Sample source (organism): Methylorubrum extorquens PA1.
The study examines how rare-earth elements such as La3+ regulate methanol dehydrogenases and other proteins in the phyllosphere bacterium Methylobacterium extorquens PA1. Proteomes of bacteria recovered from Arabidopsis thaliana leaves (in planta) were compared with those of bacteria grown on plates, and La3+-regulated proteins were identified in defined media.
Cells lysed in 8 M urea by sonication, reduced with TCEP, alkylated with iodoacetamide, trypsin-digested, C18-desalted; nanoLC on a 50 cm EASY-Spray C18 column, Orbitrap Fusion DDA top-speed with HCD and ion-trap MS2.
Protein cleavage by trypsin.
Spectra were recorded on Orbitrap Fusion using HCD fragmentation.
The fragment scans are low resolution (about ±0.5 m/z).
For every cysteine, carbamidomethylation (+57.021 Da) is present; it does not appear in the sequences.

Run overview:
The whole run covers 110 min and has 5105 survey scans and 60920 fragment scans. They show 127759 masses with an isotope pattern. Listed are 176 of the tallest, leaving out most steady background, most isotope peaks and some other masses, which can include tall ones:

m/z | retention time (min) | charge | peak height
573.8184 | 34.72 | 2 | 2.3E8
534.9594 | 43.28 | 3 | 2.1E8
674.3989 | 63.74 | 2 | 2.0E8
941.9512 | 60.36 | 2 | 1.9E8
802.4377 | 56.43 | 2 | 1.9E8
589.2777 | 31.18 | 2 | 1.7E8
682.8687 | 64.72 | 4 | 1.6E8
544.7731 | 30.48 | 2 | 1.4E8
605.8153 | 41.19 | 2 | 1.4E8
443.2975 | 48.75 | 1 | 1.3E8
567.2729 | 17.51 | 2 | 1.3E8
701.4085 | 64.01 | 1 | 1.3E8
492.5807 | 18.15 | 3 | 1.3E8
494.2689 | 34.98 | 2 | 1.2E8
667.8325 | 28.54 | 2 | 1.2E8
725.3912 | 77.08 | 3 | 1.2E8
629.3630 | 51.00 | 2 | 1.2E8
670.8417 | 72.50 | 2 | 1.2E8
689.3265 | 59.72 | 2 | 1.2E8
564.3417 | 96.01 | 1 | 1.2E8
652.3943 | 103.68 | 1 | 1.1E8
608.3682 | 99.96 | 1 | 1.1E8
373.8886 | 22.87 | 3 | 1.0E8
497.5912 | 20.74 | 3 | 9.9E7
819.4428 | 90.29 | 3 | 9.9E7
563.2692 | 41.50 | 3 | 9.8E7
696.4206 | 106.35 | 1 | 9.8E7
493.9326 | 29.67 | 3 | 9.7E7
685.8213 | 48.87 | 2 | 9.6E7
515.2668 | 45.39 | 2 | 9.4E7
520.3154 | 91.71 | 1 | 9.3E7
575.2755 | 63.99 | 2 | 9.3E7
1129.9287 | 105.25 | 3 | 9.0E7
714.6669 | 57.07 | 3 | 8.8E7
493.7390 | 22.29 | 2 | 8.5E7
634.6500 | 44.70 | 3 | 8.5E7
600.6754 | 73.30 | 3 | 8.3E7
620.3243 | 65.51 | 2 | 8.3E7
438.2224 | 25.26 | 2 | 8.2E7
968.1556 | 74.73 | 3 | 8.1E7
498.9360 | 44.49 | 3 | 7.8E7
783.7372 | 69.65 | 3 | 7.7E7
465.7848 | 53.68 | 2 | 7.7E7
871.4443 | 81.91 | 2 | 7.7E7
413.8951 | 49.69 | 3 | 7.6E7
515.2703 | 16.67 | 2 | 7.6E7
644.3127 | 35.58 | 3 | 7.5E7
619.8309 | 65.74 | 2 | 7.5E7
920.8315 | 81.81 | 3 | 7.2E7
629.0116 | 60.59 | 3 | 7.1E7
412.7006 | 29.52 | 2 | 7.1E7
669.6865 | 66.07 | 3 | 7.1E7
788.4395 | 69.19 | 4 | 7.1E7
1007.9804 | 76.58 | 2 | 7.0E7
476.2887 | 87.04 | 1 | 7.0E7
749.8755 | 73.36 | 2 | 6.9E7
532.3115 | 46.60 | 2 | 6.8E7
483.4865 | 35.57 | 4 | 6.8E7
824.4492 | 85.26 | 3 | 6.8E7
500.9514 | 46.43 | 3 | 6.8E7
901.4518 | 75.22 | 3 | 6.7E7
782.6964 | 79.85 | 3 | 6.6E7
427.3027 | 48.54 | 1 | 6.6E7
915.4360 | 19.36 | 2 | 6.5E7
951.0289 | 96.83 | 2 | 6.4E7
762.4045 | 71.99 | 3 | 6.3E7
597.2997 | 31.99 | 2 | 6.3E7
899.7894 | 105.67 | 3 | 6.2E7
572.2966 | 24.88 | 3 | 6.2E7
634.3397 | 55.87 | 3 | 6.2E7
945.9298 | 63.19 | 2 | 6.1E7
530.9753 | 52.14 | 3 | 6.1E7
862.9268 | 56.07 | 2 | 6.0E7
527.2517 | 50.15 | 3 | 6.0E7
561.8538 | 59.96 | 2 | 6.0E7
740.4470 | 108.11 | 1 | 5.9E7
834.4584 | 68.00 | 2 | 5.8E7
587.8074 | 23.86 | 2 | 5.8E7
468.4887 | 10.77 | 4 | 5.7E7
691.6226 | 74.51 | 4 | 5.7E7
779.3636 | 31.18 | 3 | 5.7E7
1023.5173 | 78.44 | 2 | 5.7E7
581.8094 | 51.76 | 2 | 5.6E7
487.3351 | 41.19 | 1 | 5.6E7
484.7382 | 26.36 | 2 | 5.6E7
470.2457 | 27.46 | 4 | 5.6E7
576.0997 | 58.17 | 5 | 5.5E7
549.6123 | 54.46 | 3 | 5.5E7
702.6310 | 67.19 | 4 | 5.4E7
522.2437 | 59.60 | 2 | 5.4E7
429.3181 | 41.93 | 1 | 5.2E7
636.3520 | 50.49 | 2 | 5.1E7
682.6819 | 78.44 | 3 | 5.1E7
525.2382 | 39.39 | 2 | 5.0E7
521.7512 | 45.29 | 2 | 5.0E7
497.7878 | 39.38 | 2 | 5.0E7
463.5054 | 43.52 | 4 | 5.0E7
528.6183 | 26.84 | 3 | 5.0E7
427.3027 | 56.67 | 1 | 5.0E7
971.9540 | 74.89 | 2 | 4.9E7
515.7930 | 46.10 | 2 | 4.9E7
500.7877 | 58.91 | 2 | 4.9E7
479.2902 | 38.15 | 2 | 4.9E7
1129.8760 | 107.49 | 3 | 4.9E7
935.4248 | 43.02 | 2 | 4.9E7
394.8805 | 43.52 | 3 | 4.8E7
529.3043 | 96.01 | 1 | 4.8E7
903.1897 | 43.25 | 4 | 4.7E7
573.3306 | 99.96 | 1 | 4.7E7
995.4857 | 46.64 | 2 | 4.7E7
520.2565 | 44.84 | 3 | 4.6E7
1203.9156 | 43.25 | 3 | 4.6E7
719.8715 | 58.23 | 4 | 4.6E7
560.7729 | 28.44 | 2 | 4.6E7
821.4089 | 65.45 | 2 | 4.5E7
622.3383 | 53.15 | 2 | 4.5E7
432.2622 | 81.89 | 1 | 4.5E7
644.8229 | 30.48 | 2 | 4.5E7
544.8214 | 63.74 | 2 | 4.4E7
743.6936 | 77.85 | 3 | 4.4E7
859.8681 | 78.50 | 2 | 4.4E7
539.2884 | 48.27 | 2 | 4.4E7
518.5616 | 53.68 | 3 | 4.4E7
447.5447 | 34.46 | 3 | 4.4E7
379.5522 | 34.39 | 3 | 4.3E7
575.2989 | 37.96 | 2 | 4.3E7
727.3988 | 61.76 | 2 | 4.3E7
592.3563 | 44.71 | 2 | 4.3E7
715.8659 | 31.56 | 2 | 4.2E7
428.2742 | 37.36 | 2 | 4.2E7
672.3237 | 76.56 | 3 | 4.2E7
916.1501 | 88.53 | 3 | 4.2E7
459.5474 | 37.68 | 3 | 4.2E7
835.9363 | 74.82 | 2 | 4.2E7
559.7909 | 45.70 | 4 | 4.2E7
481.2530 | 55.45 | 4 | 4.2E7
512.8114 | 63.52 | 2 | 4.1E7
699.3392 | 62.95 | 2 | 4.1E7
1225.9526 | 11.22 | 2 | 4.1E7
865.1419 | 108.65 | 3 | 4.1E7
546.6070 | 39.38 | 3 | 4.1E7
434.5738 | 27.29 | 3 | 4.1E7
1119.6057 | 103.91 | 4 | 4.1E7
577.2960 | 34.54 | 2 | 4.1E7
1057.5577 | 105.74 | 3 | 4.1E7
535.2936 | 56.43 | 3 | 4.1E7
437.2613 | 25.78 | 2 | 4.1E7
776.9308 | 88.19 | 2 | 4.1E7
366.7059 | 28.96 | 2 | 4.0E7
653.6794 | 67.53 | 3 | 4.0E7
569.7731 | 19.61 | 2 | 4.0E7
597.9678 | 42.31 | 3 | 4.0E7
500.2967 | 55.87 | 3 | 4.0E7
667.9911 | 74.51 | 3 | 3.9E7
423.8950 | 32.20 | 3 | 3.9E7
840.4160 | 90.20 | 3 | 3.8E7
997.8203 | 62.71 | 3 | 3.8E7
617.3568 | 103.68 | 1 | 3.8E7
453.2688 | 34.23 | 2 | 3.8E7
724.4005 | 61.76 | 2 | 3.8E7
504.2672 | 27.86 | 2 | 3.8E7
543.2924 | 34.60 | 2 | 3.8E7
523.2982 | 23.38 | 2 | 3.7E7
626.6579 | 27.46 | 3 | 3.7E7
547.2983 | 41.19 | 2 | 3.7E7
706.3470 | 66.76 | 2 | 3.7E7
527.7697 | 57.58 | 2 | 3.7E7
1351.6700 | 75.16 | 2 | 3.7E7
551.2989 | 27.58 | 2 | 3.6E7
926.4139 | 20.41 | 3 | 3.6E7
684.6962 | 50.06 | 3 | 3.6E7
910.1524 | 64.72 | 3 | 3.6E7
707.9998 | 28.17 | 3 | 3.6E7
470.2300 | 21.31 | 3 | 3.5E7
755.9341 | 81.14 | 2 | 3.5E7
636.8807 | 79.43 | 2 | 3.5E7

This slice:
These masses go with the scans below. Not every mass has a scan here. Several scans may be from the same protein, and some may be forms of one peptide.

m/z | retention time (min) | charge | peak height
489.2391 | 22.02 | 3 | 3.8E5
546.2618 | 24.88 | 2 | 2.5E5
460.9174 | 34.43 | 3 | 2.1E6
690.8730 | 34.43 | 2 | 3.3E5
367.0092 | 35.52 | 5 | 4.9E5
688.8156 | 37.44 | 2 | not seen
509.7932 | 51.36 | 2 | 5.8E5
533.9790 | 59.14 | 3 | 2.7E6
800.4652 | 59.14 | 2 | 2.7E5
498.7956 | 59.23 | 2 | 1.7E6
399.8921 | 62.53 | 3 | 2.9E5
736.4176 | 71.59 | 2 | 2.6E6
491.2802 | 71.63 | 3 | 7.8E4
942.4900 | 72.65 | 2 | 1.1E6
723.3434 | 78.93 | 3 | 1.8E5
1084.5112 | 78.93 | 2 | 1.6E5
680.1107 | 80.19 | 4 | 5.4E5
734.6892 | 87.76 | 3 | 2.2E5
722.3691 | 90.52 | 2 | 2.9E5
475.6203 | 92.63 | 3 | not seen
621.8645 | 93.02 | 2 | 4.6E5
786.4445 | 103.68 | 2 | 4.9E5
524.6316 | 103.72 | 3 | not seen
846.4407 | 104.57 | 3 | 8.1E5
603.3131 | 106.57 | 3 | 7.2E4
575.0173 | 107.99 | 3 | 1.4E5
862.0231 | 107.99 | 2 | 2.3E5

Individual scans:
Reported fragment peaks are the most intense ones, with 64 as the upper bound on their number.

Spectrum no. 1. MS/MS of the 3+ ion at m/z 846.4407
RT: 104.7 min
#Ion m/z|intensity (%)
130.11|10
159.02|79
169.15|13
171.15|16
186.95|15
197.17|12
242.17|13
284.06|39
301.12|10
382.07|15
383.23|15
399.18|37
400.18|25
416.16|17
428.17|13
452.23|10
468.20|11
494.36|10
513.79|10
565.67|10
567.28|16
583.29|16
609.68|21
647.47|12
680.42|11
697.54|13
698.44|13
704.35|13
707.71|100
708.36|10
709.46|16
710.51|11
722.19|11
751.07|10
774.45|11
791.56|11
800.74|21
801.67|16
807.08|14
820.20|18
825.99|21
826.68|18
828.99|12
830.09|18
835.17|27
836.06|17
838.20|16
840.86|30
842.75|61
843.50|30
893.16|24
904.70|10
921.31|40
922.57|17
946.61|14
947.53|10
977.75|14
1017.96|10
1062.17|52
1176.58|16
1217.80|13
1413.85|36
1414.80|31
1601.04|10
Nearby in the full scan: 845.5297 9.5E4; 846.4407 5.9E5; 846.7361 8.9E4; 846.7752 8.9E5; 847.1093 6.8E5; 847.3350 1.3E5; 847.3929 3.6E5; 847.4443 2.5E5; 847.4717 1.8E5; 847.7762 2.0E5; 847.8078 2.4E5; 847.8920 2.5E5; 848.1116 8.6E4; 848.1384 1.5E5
Fragment annotation:
  130.11 y1-NH3
  159.02 W immonium
  284.06 b2-NH3
  301.12 b2
  399.18 b3-NH3
  416.16 b3
  567.28 b5-NH3
  609.68 y12^2
  647.47 y6
  707.71 y14^2
  708.36 y21^3
  791.56 y15-H2O^2
  800.74 y15^2
  921.31 y18^2
  946.61 y9
  947.53 y9 iso1
  977.75 y19^2
  1176.58 y23^2
  1217.80 y12
  1413.85 y14
  1414.80 y14 iso1
Candidate: WNDPAIGIAWPVAEADAILSGKDK - firm, 99%

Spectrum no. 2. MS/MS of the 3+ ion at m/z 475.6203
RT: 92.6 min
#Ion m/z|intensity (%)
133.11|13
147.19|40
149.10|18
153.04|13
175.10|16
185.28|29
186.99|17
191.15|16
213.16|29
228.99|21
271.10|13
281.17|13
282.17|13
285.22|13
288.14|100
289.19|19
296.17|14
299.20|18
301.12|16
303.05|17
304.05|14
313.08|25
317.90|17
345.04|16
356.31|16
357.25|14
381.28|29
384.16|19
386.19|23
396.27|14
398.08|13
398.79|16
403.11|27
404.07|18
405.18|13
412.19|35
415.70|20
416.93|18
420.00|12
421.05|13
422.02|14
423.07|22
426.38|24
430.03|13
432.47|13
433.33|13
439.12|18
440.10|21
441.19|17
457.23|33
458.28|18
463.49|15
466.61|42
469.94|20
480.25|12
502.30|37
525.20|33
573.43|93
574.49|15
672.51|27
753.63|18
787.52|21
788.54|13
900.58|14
Fragment annotation:
  175.10 y1
  213.16 b2
  288.14 y2
  403.11 y3
  412.19 b5
  469.94 precursor-H2O^3
  502.30 y4
  525.20 b6
  573.43 y5
  574.49 y5 iso1
  672.51 y6
  787.52 y7
  788.54 y7 iso1
  900.58 y8
Candidate: VLAGAILDVAVDLR - firm, 99%

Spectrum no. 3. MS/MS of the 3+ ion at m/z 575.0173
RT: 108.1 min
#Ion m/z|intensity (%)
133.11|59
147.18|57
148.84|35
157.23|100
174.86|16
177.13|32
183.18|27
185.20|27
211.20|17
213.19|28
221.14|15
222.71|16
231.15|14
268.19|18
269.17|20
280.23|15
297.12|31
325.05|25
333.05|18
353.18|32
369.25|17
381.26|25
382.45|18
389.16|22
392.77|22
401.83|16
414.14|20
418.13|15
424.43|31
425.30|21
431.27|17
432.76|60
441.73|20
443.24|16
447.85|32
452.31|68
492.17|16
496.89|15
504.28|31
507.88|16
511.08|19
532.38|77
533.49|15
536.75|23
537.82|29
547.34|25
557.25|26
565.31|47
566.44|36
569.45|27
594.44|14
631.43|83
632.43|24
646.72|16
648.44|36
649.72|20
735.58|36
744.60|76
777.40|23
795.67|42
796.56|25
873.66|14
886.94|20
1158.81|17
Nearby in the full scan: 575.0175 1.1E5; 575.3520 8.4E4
Fragment annotation:
  147.18 y1
  157.23 a2
  185.20 b2
  431.27 y4
  452.31 b5
  532.38 y5
  533.49 y5 iso1
  565.31 b6
  631.43 y6
  632.43 y6 iso1
  744.60 y7
  873.66 y8
  1158.81 y11
Candidate: AIPLGLALTELVTNAVK - firm, 99%

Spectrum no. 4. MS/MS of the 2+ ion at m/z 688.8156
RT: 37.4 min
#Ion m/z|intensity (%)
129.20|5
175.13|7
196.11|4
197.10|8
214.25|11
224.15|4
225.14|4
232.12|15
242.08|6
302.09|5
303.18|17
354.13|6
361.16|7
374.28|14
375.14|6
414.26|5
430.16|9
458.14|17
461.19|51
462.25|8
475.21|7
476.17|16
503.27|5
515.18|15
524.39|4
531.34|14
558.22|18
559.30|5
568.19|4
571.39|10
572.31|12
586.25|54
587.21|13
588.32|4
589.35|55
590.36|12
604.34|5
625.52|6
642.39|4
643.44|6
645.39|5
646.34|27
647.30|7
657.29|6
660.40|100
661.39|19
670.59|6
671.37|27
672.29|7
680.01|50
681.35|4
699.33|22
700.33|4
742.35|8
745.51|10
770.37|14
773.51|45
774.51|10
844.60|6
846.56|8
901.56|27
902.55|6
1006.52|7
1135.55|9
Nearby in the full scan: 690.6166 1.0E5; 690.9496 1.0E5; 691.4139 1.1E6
Fragment annotation: none made
Candidate: none found

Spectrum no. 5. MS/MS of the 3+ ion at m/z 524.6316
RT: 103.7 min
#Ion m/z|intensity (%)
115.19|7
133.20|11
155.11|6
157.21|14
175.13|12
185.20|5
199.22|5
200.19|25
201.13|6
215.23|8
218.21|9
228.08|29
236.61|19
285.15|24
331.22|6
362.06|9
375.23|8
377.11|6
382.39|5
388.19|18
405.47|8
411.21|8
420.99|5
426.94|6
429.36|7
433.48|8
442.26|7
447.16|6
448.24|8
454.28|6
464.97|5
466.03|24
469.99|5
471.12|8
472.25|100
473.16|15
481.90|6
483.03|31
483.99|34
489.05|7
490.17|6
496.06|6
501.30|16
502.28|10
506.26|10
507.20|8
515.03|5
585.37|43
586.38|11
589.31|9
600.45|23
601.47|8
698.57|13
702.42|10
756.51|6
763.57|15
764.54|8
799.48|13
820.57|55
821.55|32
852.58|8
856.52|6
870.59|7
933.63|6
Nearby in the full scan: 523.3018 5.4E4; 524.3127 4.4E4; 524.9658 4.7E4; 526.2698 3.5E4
Fragment annotation:
  157.21 y1-H2O
  175.13 y1
  200.19 a2
  228.08 b2
  236.61 y4^2
  375.23 y3
  442.26 b4
  454.28 y4-H2O
  472.25 y4
  473.16 y4 iso1
  585.37 y5
  586.38 y5 iso1
  589.31 b5
  698.57 y6
  702.42 b6
  799.48 y7
  856.52 b8-H2O
  870.59 y8
Candidate: NLDVFLATILPAER - firm, 99%

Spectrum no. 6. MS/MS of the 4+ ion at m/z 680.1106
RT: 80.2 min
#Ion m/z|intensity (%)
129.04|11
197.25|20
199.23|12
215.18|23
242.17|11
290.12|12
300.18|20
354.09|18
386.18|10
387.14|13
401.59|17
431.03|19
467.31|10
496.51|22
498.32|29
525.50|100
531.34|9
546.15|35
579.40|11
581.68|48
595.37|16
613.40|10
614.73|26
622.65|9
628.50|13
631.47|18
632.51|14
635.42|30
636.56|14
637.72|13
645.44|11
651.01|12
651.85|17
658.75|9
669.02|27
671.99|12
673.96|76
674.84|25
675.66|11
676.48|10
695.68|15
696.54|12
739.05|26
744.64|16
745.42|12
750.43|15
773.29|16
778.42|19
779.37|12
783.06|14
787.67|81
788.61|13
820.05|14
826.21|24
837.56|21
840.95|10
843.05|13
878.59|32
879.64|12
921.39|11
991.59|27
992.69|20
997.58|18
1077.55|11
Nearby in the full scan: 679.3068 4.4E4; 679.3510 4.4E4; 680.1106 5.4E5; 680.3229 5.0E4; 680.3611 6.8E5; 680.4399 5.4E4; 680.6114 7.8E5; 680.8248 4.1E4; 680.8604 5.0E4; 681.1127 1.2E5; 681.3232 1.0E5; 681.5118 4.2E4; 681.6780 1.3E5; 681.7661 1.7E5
Fragment annotation:
  215.18 a2
  354.09 b3-H2O
  467.31 b4-H2O
  496.51 y8^2
  498.32 y4
  525.50 y14^3
  546.15 y9^2
  581.68 y10^2
  595.37 b5-H2O
  613.40 b5
  635.42 y5
  636.56 y5 iso1
  695.68 y12^2
  739.05 y13^2
  750.43 y6
  783.06 y20^3
  787.67 y14^2
  837.56 b7-H2O
  878.59 y7
  879.64 y7 iso1
  991.59 y8
  992.69 y8 iso1
  997.58 b8-H2O
Candidate: EIELKLECEPSDLAVLQDHPLLR - firm, 99%

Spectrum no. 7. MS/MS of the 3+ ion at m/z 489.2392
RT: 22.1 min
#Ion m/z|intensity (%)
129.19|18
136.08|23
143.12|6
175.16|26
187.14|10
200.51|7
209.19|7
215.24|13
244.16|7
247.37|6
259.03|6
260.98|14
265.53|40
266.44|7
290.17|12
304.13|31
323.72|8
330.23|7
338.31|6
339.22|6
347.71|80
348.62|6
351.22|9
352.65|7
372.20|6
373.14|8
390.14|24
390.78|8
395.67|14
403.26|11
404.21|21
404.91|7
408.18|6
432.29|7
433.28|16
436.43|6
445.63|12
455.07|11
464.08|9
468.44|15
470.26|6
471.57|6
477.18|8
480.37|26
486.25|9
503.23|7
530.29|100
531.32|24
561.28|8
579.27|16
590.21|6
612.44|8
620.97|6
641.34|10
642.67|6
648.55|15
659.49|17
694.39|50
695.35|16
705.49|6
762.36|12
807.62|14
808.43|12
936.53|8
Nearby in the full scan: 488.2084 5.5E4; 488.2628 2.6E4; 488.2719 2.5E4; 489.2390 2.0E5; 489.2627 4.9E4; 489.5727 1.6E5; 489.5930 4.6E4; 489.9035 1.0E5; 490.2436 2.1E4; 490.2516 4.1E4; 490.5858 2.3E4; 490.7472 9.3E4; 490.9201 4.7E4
Fragment annotation:
  175.16 y1
  265.53 y4^2
  290.17 b5^2
  304.13 y2
  330.23 y5^2
  347.71 b6^2
  351.22 b3
  404.21 b7^2
  433.28 y3
  530.29 y4
  531.32 y4 iso1
  561.28 b5-H2O
  579.27 b5
  641.34 y5-H2O
  659.49 y5
  694.39 b6
  695.35 b6 iso1
  807.62 b7
  936.53 b8
Candidate: GRHLDDLEPEER - firm, 99%

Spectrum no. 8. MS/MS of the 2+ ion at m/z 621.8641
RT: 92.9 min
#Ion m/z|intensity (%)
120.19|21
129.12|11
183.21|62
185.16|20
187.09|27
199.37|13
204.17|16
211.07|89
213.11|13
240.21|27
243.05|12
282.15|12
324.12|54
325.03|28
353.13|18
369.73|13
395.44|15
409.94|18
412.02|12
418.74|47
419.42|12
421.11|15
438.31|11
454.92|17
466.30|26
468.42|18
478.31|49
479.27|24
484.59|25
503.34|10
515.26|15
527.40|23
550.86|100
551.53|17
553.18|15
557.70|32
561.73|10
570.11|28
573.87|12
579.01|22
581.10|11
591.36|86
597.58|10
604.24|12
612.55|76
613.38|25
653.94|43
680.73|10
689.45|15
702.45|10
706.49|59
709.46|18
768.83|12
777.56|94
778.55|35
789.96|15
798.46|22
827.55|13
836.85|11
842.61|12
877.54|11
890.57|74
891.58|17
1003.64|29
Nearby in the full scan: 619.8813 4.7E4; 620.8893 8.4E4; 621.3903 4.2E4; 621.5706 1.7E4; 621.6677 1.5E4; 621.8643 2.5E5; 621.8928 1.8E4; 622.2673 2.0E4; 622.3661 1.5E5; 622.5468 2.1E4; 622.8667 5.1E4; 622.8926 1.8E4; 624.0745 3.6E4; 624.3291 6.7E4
Fragment annotation:
  120.19 F immonium
  240.21 b3
  353.13 b4
  438.31 a5
  466.30 b5
  478.31 y4
  550.86 y10^2
  591.36 y5
  612.55 precursor-H2O^2
  689.45 y6-NH3
  706.49 y6
  777.56 y7
  778.55 y7 iso1
  890.57 y8
  891.58 y8 iso1
  1003.64 y9
Candidate: AAPLLADLGRVF - firm, 99%

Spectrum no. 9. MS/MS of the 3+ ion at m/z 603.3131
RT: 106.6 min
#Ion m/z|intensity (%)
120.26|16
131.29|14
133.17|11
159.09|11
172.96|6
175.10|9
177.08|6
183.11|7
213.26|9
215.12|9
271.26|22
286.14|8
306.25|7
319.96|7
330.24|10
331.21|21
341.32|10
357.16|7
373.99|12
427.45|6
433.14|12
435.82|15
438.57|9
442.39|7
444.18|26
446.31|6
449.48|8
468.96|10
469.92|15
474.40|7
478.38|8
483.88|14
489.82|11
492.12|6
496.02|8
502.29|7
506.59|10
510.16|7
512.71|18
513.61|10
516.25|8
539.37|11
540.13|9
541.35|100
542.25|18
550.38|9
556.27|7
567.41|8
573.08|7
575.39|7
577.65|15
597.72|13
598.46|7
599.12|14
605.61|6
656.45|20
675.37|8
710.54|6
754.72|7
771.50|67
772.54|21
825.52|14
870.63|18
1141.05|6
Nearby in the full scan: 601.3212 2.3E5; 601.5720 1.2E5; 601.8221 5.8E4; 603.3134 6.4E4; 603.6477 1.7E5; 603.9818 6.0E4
Fragment annotation:
  120.26 F immonium
  159.09 b2
  175.10 y1
  271.26 y5^2
  306.25 b3
  331.21 y3
  435.82 y8^2
  469.92 b9^2
  541.35 y5
  542.25 y5 iso1
  597.72 precursor-H2O^3
  656.45 y6
  771.50 y7
  772.54 y7 iso1
  825.52 b8 or y15^2
  870.63 y8
Candidate: SAFSLFGDLVDDPLGVR - firm, 99%

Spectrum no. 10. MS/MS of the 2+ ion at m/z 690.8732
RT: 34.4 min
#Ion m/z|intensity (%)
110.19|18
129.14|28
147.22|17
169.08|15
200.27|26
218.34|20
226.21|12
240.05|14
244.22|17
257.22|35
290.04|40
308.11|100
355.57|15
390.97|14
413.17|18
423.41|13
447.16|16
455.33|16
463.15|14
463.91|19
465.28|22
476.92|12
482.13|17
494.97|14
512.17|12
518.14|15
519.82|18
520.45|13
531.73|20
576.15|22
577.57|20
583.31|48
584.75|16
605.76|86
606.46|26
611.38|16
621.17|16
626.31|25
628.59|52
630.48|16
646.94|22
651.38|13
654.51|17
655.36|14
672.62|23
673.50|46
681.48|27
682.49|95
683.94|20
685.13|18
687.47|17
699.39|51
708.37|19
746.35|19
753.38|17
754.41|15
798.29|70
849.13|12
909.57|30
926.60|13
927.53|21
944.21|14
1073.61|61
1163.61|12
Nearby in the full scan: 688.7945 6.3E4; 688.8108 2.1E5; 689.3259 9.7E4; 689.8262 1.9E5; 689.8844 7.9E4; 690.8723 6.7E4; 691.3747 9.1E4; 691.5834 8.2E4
Fragment annotation:
  110.19 H immonium
  129.14 y1-H2O
  147.22 y1
  218.34 y2
  290.04 b3-H2O
  308.11 b3
  455.33 b4
  463.91 y9^2
  583.31 b5
  605.76 y11^2
  611.38 y6-NH3
  628.59 y6
  699.39 y7
  753.38 b7
  798.29 y8
  926.60 y9
  1073.61 y10
  1163.61 b11
Candidate: GLHFQVAPNAQAK - firm, 99%

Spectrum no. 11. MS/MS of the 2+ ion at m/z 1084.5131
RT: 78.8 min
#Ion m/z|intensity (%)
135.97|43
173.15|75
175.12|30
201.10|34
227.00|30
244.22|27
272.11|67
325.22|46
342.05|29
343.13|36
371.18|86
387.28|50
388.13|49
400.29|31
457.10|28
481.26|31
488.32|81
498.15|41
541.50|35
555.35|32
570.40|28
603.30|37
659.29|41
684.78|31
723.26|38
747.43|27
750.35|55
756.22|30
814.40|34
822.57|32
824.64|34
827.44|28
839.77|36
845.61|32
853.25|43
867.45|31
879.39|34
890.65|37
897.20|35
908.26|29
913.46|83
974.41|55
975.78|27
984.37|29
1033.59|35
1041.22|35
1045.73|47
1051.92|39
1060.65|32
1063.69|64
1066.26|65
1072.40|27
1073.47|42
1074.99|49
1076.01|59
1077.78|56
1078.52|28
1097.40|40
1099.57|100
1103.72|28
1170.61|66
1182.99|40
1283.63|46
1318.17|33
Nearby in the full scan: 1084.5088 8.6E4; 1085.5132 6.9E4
Fragment annotation:
  173.15 a2
  175.12 y1
  201.10 b2
  244.22 a3
  272.11 b3
  371.18 b4
  387.28 y3
  481.26 b5-H2O
  488.32 y4
  603.30 y5
  750.35 y6
  867.45 b9-H2O
  913.46 y7
  975.78 y18-H2O^2
  984.37 y18^2
  1099.57 y9
  1170.61 y10
  1283.63 y11
Candidate: EAAVQGEAELASVYFDTPDR - firm, 99%

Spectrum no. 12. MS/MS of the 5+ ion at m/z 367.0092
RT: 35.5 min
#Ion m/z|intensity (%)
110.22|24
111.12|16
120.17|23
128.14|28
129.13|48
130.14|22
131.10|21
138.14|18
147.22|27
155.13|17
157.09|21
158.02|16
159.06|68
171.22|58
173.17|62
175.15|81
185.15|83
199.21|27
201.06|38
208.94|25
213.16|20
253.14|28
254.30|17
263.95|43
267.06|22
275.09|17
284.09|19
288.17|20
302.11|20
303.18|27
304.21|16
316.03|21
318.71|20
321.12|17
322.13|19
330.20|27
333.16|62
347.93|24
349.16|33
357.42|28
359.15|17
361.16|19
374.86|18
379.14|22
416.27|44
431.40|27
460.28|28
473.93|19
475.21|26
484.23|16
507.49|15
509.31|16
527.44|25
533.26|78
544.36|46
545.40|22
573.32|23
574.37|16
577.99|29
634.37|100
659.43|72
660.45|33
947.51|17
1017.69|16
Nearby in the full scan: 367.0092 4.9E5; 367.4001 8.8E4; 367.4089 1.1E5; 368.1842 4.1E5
Fragment annotation:
  157.09 y1-H2O
  175.15 y1
  185.15 a2
  213.16 b2
  303.18 y2
  330.20 y5^2 or b6-H2O^2
  416.27 y3
  473.93 y8^2
  509.31 y9^2
  544.36 y4
  545.40 y4 iso1
  577.99 y10^2 or b11-H2O^2
  659.43 y5
  660.45 y5 iso1
  1017.69 y9
Candidate: LVVLDHHASSIDQLKR - firm, 99%

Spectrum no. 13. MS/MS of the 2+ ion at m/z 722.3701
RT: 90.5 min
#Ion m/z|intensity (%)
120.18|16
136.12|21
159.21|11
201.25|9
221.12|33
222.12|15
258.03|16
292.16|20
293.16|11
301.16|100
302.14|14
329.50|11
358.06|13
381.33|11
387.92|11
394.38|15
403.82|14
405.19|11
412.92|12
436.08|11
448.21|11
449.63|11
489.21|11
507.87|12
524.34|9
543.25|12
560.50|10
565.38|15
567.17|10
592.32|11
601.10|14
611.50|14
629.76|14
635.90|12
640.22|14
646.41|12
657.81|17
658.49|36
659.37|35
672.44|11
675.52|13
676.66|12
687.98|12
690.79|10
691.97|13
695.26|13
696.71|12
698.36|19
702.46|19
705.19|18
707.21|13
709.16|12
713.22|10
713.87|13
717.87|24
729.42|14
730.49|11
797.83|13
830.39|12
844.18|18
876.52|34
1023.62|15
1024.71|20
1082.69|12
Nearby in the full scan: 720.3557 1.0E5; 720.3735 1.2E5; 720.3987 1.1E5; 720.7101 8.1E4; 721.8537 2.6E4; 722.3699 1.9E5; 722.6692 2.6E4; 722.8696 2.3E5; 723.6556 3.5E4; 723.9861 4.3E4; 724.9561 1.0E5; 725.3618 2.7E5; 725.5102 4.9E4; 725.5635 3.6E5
Fragment annotation:
  120.18 F immonium
  221.12 b2
  292.16 b3
  301.16 y3
  448.21 y4
  658.49 y6
  729.42 y7
  876.52 y8
  1023.62 y9
Candidate: YGAEFFAPLFPGK - firm, 99%

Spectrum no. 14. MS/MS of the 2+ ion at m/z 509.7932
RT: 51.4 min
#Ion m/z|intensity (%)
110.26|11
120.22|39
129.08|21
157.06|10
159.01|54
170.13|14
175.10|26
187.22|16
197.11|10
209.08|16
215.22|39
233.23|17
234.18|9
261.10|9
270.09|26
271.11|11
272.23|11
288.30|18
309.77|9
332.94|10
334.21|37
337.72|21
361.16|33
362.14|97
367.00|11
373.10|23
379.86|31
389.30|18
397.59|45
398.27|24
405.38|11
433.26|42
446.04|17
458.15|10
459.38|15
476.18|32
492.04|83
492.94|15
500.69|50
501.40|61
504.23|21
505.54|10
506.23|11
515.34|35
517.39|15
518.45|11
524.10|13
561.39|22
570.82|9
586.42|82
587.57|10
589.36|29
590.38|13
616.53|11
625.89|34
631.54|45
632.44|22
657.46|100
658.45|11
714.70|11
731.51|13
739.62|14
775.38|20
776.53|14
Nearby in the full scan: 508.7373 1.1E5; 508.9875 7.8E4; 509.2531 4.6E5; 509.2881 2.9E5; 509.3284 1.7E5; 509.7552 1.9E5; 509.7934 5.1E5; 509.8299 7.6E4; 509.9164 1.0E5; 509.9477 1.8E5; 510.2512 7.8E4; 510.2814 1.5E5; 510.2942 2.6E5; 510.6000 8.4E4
Fragment annotation:
  175.10 y1
  197.11 a2
  288.30 y2
  334.21 a3
  362.14 b3
  433.26 b4
  500.69 precursor-H2O^2
  504.23 b5
  515.34 y5
  561.39 b6
  586.42 y6
  587.57 y6 iso1
  657.46 y7
  658.45 y7 iso1
  731.51 b8
Candidate: (pyro)-QLHAAGLGLR - firm, 99%

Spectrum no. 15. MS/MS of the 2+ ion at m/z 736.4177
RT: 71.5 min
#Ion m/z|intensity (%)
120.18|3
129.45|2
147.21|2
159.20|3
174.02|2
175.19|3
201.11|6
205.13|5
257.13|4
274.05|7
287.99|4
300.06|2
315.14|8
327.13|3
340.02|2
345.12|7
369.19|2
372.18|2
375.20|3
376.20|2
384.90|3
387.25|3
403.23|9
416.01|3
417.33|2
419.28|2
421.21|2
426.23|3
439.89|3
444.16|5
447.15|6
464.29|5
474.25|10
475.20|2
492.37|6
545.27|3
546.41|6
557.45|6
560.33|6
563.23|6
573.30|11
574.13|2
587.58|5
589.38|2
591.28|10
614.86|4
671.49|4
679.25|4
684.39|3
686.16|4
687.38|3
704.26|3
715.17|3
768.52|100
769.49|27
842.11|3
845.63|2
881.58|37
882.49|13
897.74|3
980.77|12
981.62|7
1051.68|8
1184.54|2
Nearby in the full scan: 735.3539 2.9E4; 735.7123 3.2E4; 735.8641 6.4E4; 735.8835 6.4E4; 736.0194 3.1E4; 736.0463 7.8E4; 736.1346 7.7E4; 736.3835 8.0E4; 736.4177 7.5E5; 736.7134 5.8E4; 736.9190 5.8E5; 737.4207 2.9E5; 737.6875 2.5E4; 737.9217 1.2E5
Fragment annotation:
  175.19 y1
  205.13 b2
  257.13 y2-NH3
  274.05 b3-H2O
  369.19 y3-H2O
  384.90 y7^2
  387.25 y3
  403.23 b4-H2O
  421.21 b4
  464.29 a5
  474.25 b5-H2O
  475.20 b5-H2O iso1
  492.37 b5
  563.23 a6
  573.30 b6-H2O
  574.13 b6-H2O iso1
  591.28 b6
  671.49 y6
  768.52 y7
  769.49 y7 iso1
  881.58 y8
  882.49 y8 iso1
  980.77 y9
  981.62 y9 iso1
  1051.68 y10
Candidate: FGSEAVIPGNIIVR - firm, 99%

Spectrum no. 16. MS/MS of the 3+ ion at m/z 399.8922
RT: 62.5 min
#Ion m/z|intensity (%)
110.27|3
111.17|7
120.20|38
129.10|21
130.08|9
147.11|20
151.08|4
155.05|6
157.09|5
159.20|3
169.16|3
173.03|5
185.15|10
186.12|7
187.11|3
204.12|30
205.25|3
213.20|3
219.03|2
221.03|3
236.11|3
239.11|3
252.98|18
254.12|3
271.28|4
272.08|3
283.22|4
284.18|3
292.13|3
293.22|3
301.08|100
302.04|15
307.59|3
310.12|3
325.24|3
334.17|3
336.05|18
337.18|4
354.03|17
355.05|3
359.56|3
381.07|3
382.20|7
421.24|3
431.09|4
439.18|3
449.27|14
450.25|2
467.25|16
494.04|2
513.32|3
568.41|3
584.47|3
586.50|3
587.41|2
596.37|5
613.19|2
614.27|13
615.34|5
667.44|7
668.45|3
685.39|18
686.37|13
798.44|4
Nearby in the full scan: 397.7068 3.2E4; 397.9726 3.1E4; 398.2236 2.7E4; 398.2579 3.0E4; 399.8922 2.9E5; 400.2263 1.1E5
Fragment annotation:
  120.20 F immonium
  129.10 y1-H2O
  147.11 y1
  204.12 y2
  252.98 b2
  301.08 y3
  336.05 b3-H2O
  354.03 b3
  355.05 b3 iso1
  449.27 b8^2 or b4-H2O
  467.25 b4
  513.32 y5
  584.47 y6
  614.27 b5
  615.34 b5 iso1
  685.39 b6
  798.44 b7
Candidate: DHTLFALVPGK - firm, 99%

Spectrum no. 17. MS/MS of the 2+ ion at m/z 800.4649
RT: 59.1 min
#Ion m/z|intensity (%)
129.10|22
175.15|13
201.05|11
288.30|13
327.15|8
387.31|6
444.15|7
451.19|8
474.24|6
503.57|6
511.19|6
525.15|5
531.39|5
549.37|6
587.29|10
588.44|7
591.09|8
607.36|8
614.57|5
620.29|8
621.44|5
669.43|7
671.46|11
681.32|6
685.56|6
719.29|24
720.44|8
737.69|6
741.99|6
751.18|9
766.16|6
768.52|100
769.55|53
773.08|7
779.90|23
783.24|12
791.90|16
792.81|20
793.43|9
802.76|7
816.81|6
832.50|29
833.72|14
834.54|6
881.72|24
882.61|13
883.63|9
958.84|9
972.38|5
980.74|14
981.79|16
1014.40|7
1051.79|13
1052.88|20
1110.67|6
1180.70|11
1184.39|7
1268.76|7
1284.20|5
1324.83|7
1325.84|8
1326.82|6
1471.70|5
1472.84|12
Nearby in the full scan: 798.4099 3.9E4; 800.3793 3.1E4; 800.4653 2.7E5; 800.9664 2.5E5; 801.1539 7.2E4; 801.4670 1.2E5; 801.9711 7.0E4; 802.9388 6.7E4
Relative to scan 15, the neutral mass is about 128.09 Da heavier. Recurring here: that scan's y1, y3, y6, y7, y8, y9 and y10. Shifted by that mass: scan 15's b4 to 549.37 (b5 here), b5 to 620.29 (b6 here), b6 to 719.29 (b7 here).
Fragment annotation:
  175.15 y1
  387.31 y3
  531.39 b5-H2O
  549.37 b5
  591.09 y11^2
  607.36 b12^2
  614.57 y5
  620.29 b6
  671.46 y6
  719.29 b7
  720.44 b7 iso1
  768.52 y7
  769.55 y7 iso1
  832.50 b8
  881.72 y8
  882.61 y8 iso1
  980.74 y9
  1051.79 y10
  1180.70 y11
  1324.83 y13
  1326.82 b13
Candidate: KFGSEAVIPGNIIVR - firm, 99%

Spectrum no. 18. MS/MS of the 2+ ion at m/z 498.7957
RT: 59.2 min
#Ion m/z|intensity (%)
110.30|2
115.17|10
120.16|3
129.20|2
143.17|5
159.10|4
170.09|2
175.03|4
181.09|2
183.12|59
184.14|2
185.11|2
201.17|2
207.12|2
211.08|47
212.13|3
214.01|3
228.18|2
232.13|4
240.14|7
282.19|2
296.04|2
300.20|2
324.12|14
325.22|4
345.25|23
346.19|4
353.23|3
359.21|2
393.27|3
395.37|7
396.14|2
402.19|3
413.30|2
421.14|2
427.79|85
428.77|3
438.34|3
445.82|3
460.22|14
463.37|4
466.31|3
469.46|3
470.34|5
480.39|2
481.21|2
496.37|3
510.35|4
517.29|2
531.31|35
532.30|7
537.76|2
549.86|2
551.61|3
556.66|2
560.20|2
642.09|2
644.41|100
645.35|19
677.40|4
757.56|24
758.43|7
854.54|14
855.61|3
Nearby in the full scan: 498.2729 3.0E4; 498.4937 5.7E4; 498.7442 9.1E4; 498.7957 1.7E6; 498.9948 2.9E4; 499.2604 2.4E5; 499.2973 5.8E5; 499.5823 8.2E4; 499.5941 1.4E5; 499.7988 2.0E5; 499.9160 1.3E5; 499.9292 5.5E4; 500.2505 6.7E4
Relative to scan 8, this peptide measures about 246.14 Da lighter. The peaks in common include that scan's b3, b4 and b5. Shifted by that mass: that scan's y4 to 232.13 (y2 here), y5 to 345.25 (y3 here), y6 to 460.22 (y4 here), y7 to 531.31 (y5 here), y8 to 644.41 (y6 here).
Fragment annotation:
  115.17 a2
  143.17 b2
  175.03 y1
  232.13 y2
  240.14 b3
  345.25 y3
  353.23 b4
  427.79 y8^2
  438.34 a5
  460.22 y4
  463.37 y9^2
  466.31 b5
  531.31 y5
  532.30 y5 iso1
  644.41 y6
  645.35 y6 iso1
  757.56 y7
  758.43 y7 iso1
  854.54 y8
  855.61 y8 iso1
Candidate: AAPLLADLGR - firm, 99%

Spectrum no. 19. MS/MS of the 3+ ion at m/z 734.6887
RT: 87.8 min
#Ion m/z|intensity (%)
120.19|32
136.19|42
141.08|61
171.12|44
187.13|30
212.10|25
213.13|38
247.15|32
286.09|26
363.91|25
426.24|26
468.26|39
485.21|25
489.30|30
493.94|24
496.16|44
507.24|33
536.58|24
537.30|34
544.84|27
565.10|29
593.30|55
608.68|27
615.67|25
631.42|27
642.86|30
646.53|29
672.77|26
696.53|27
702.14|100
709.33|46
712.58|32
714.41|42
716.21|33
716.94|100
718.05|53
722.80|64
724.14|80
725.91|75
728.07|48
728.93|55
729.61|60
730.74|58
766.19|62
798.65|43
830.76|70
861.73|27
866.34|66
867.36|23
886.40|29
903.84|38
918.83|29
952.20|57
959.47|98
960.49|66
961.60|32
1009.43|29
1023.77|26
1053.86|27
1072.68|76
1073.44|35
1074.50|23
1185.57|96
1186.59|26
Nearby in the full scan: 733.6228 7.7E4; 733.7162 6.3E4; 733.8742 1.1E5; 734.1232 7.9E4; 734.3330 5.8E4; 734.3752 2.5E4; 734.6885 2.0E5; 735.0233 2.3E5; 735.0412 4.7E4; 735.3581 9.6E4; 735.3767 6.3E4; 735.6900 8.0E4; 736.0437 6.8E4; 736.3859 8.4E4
Fragment annotation:
  120.19 F immonium
  187.13 b2
  489.30 y4-H2O
  507.24 y4
  593.30 y10^2
  642.86 y11^2
  672.77 y18^3
  716.21 y12^2
  728.93 precursor-H2O^3
  766.19 y13^2
  830.76 y14^2
  866.34 y15^2
  952.20 y17^2
  959.47 y8
  960.49 y8 iso1
  1072.68 y9
  1185.57 y10
  1186.59 y10 iso1
Candidate: ADLGDAEVFVLIDEAHCATR - firm, 99%

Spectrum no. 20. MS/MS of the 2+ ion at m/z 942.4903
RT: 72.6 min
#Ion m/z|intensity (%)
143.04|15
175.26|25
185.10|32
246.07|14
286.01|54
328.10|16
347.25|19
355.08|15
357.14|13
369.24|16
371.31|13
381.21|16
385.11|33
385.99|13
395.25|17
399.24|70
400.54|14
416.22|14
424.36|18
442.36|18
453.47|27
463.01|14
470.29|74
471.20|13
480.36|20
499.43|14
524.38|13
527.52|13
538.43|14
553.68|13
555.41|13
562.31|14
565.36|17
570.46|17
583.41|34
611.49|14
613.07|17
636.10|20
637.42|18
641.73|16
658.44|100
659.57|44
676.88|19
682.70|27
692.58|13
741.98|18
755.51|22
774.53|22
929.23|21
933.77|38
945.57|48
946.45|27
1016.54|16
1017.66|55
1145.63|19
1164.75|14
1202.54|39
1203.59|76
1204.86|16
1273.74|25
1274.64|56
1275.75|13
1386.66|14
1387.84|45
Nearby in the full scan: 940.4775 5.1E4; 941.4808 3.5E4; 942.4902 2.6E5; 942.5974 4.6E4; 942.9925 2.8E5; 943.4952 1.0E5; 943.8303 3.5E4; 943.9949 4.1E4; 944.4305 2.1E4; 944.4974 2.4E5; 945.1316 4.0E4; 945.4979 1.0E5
Fragment annotation:
  175.26 y1
  347.25 y3
  385.11 b4
  442.36 y4-H2O
  480.36 b5-H2O
  611.49 b6
  637.42 y13^2
  658.44 y6
  659.57 y6 iso1
  755.51 y7-H2O
  933.77 precursor-H2O^2
  945.57 y9
  946.45 y9 iso1
  1016.54 y10
  1145.63 y11
  1202.54 y12
  1273.74 y13
  1386.66 y14
Candidate: LVDGLLAGEAGDDPTLTAR - firm, 99%

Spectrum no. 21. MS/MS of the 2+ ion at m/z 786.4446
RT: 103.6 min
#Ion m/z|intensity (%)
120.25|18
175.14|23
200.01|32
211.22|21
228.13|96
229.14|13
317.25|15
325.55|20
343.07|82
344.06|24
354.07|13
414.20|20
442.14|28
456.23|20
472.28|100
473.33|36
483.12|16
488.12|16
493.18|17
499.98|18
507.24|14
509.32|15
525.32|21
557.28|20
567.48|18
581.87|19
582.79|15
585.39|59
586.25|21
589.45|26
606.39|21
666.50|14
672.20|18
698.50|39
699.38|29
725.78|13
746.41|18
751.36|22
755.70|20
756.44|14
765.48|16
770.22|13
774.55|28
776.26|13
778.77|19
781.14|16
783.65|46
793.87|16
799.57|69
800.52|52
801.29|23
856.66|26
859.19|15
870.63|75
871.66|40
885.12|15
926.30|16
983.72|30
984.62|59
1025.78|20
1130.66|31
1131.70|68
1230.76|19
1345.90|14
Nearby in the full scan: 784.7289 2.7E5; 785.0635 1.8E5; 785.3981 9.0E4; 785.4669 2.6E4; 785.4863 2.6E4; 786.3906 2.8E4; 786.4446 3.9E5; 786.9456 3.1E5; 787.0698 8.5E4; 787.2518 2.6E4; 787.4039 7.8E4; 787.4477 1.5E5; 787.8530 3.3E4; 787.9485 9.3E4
The same neutral mass as scan 5, in a different charge state and at about the same time. Recurring here: scan 5's b4, b5, y1, y4, y5, y6, y7 and y8.
Fragment annotation:
  120.25 F immonium
  175.14 y1
  200.01 a2
  211.22 b2-NH3
  228.13 b2
  343.07 b3
  414.20 a4
  442.14 b4
  472.28 y4
  473.33 y4 iso1
  585.39 y5
  586.25 y5 iso1
  589.45 b5
  698.50 y6
  756.44 b7-NH3
  799.57 y7
  870.63 y8
  871.66 y8 iso1
  983.72 y9
  1130.66 y10
Candidate: NLDVFLATILPAER - firm, 99%

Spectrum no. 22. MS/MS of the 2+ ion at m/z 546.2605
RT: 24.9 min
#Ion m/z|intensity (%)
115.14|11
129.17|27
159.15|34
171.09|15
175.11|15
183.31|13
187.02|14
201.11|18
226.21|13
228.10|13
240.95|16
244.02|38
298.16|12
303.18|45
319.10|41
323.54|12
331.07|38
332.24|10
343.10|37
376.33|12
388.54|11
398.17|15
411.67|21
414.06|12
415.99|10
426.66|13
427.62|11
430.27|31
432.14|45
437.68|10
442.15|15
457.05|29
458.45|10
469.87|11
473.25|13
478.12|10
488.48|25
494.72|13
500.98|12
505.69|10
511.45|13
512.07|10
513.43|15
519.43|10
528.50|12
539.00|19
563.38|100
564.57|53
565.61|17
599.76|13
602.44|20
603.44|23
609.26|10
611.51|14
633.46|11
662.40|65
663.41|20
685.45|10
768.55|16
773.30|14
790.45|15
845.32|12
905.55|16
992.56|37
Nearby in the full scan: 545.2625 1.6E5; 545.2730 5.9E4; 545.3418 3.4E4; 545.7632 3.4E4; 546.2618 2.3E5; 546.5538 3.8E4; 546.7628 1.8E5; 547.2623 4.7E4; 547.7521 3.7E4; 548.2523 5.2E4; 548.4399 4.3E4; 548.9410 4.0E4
Fragment annotation:
  159.15 a2
  175.11 y1
  303.18 y3
  430.27 b4
  432.14 y4
  563.38 y5
  662.40 y6
  663.41 y6 iso1
  790.45 y7
  905.55 y8
  992.56 y9
Candidate: VSDQVMEAGR - firm, 99%

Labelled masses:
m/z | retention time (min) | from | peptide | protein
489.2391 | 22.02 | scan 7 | GRHLDDLEPEER | CYTH and CHAD domain-containing protein (A0AAX3WC75)
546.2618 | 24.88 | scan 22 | VSDQVMEAGR | Dimethylmenaquinone methyltransferase (A0A2N9AMF5)
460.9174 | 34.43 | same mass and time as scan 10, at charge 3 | GLHFQVAPNAQAK | rfbC
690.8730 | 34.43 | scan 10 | GLHFQVAPNAQAK | rfbC
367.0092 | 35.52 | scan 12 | LVVLDHHASSIDQLKR | Dimethylmenaquinone methyltransferase (A0A2N9AMF5)
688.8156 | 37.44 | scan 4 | unknown | -
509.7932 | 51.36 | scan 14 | (pyro)-QLHAAGLGLR | CYTH and CHAD domain-containing protein (A0AAX3WC75)
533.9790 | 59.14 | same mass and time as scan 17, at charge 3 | KFGSEAVIPGNIIVR | rpmA
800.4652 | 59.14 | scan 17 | KFGSEAVIPGNIIVR | rpmA
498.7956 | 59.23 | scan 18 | AAPLLADLGR | rfbC
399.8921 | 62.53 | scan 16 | DHTLFALVPGK | rpmA
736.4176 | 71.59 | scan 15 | FGSEAVIPGNIIVR | rpmA
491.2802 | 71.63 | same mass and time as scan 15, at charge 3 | FGSEAVIPGNIIVR | rpmA
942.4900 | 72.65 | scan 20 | LVDGLLAGEAGDDPTLTAR | Dimethylmenaquinone methyltransferase (A0A2N9AMF5)
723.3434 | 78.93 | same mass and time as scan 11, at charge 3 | EAAVQGEAELASVYFDTPDR | a variant or close relative of CYTH and CHAD domain-containing protein (A0AAX3WC75)
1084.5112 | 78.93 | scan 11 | EAAVQGEAELASVYFDTPDR | a variant or close relative of CYTH and CHAD domain-containing protein (A0AAX3WC75)
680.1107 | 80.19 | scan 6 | EIELKLECEPSDLAVLQDHPLLR | CYTH and CHAD domain-containing protein (A0AAX3WC75)
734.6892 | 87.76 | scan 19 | ADLGDAEVFVLIDEAHCATR | Dimethylmenaquinone methyltransferase (A0A2N9AMF5)
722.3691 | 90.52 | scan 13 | YGAEFFAPLFPGK | CYTH and CHAD domain-containing protein (A0AAX3WC75)
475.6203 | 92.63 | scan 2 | VLAGAILDVAVDLR | rfbC
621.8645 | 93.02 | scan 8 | AAPLLADLGRVF | rfbC
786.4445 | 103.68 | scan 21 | NLDVFLATILPAER | CYTH and CHAD domain-containing protein (A0AAX3WC75)
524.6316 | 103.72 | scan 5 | NLDVFLATILPAER | CYTH and CHAD domain-containing protein (A0AAX3WC75)
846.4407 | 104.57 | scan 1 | WNDPAIGIAWPVAEADAILSGKDK | rfbC
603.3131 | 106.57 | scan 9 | SAFSLFGDLVDDPLGVR | CYTH and CHAD domain-containing protein (A0AAX3WC75)
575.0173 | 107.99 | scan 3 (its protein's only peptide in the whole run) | AIPLGLALTELVTNAVK | Blue-light-activated histidine kinase (A0AAX3WDT0) (rests on one peptide)
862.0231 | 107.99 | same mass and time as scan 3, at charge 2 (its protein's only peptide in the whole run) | AIPLGLALTELVTNAVK | Blue-light-activated histidine kinase (A0AAX3WDT0) (rests on one peptide)

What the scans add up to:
- Scans 1, 2, 8, 10 and 18: 5 peptides of dTDP-4-dehydrorhamnose 3,5-epimerase (rfbC, A0AAX3WLI8, Methylorubrum extorquens). These scans cover residues 60-72, 76-89 and 148-183 of its 183 residues.
- Scans 5, 6, 7, 9, 11, 13, 14 and 21: 7 peptides of CYTH and CHAD domain-containing protein (KEC54_17085, A0AAX3WC75, Methylorubrum extorquens) or of its close relatives.
- Scans 12, 19, 20 and 22: 4 peptides of Dimethylmenaquinone methyltransferase (TK0001_1870, A0A2N9AMF5, Methylorubrum extorquens). These scans cover residues 95-110, 127-146, 250-268 and 303-312 of its 393 residues.
- Scans 15, 16 and 17: 3 peptides of Large ribosomal subunit protein bL27 (rpmA, A9VYM7, Methylorubrum extorquens). These scans cover residues 25-39 and 56-66 of its 88 residues.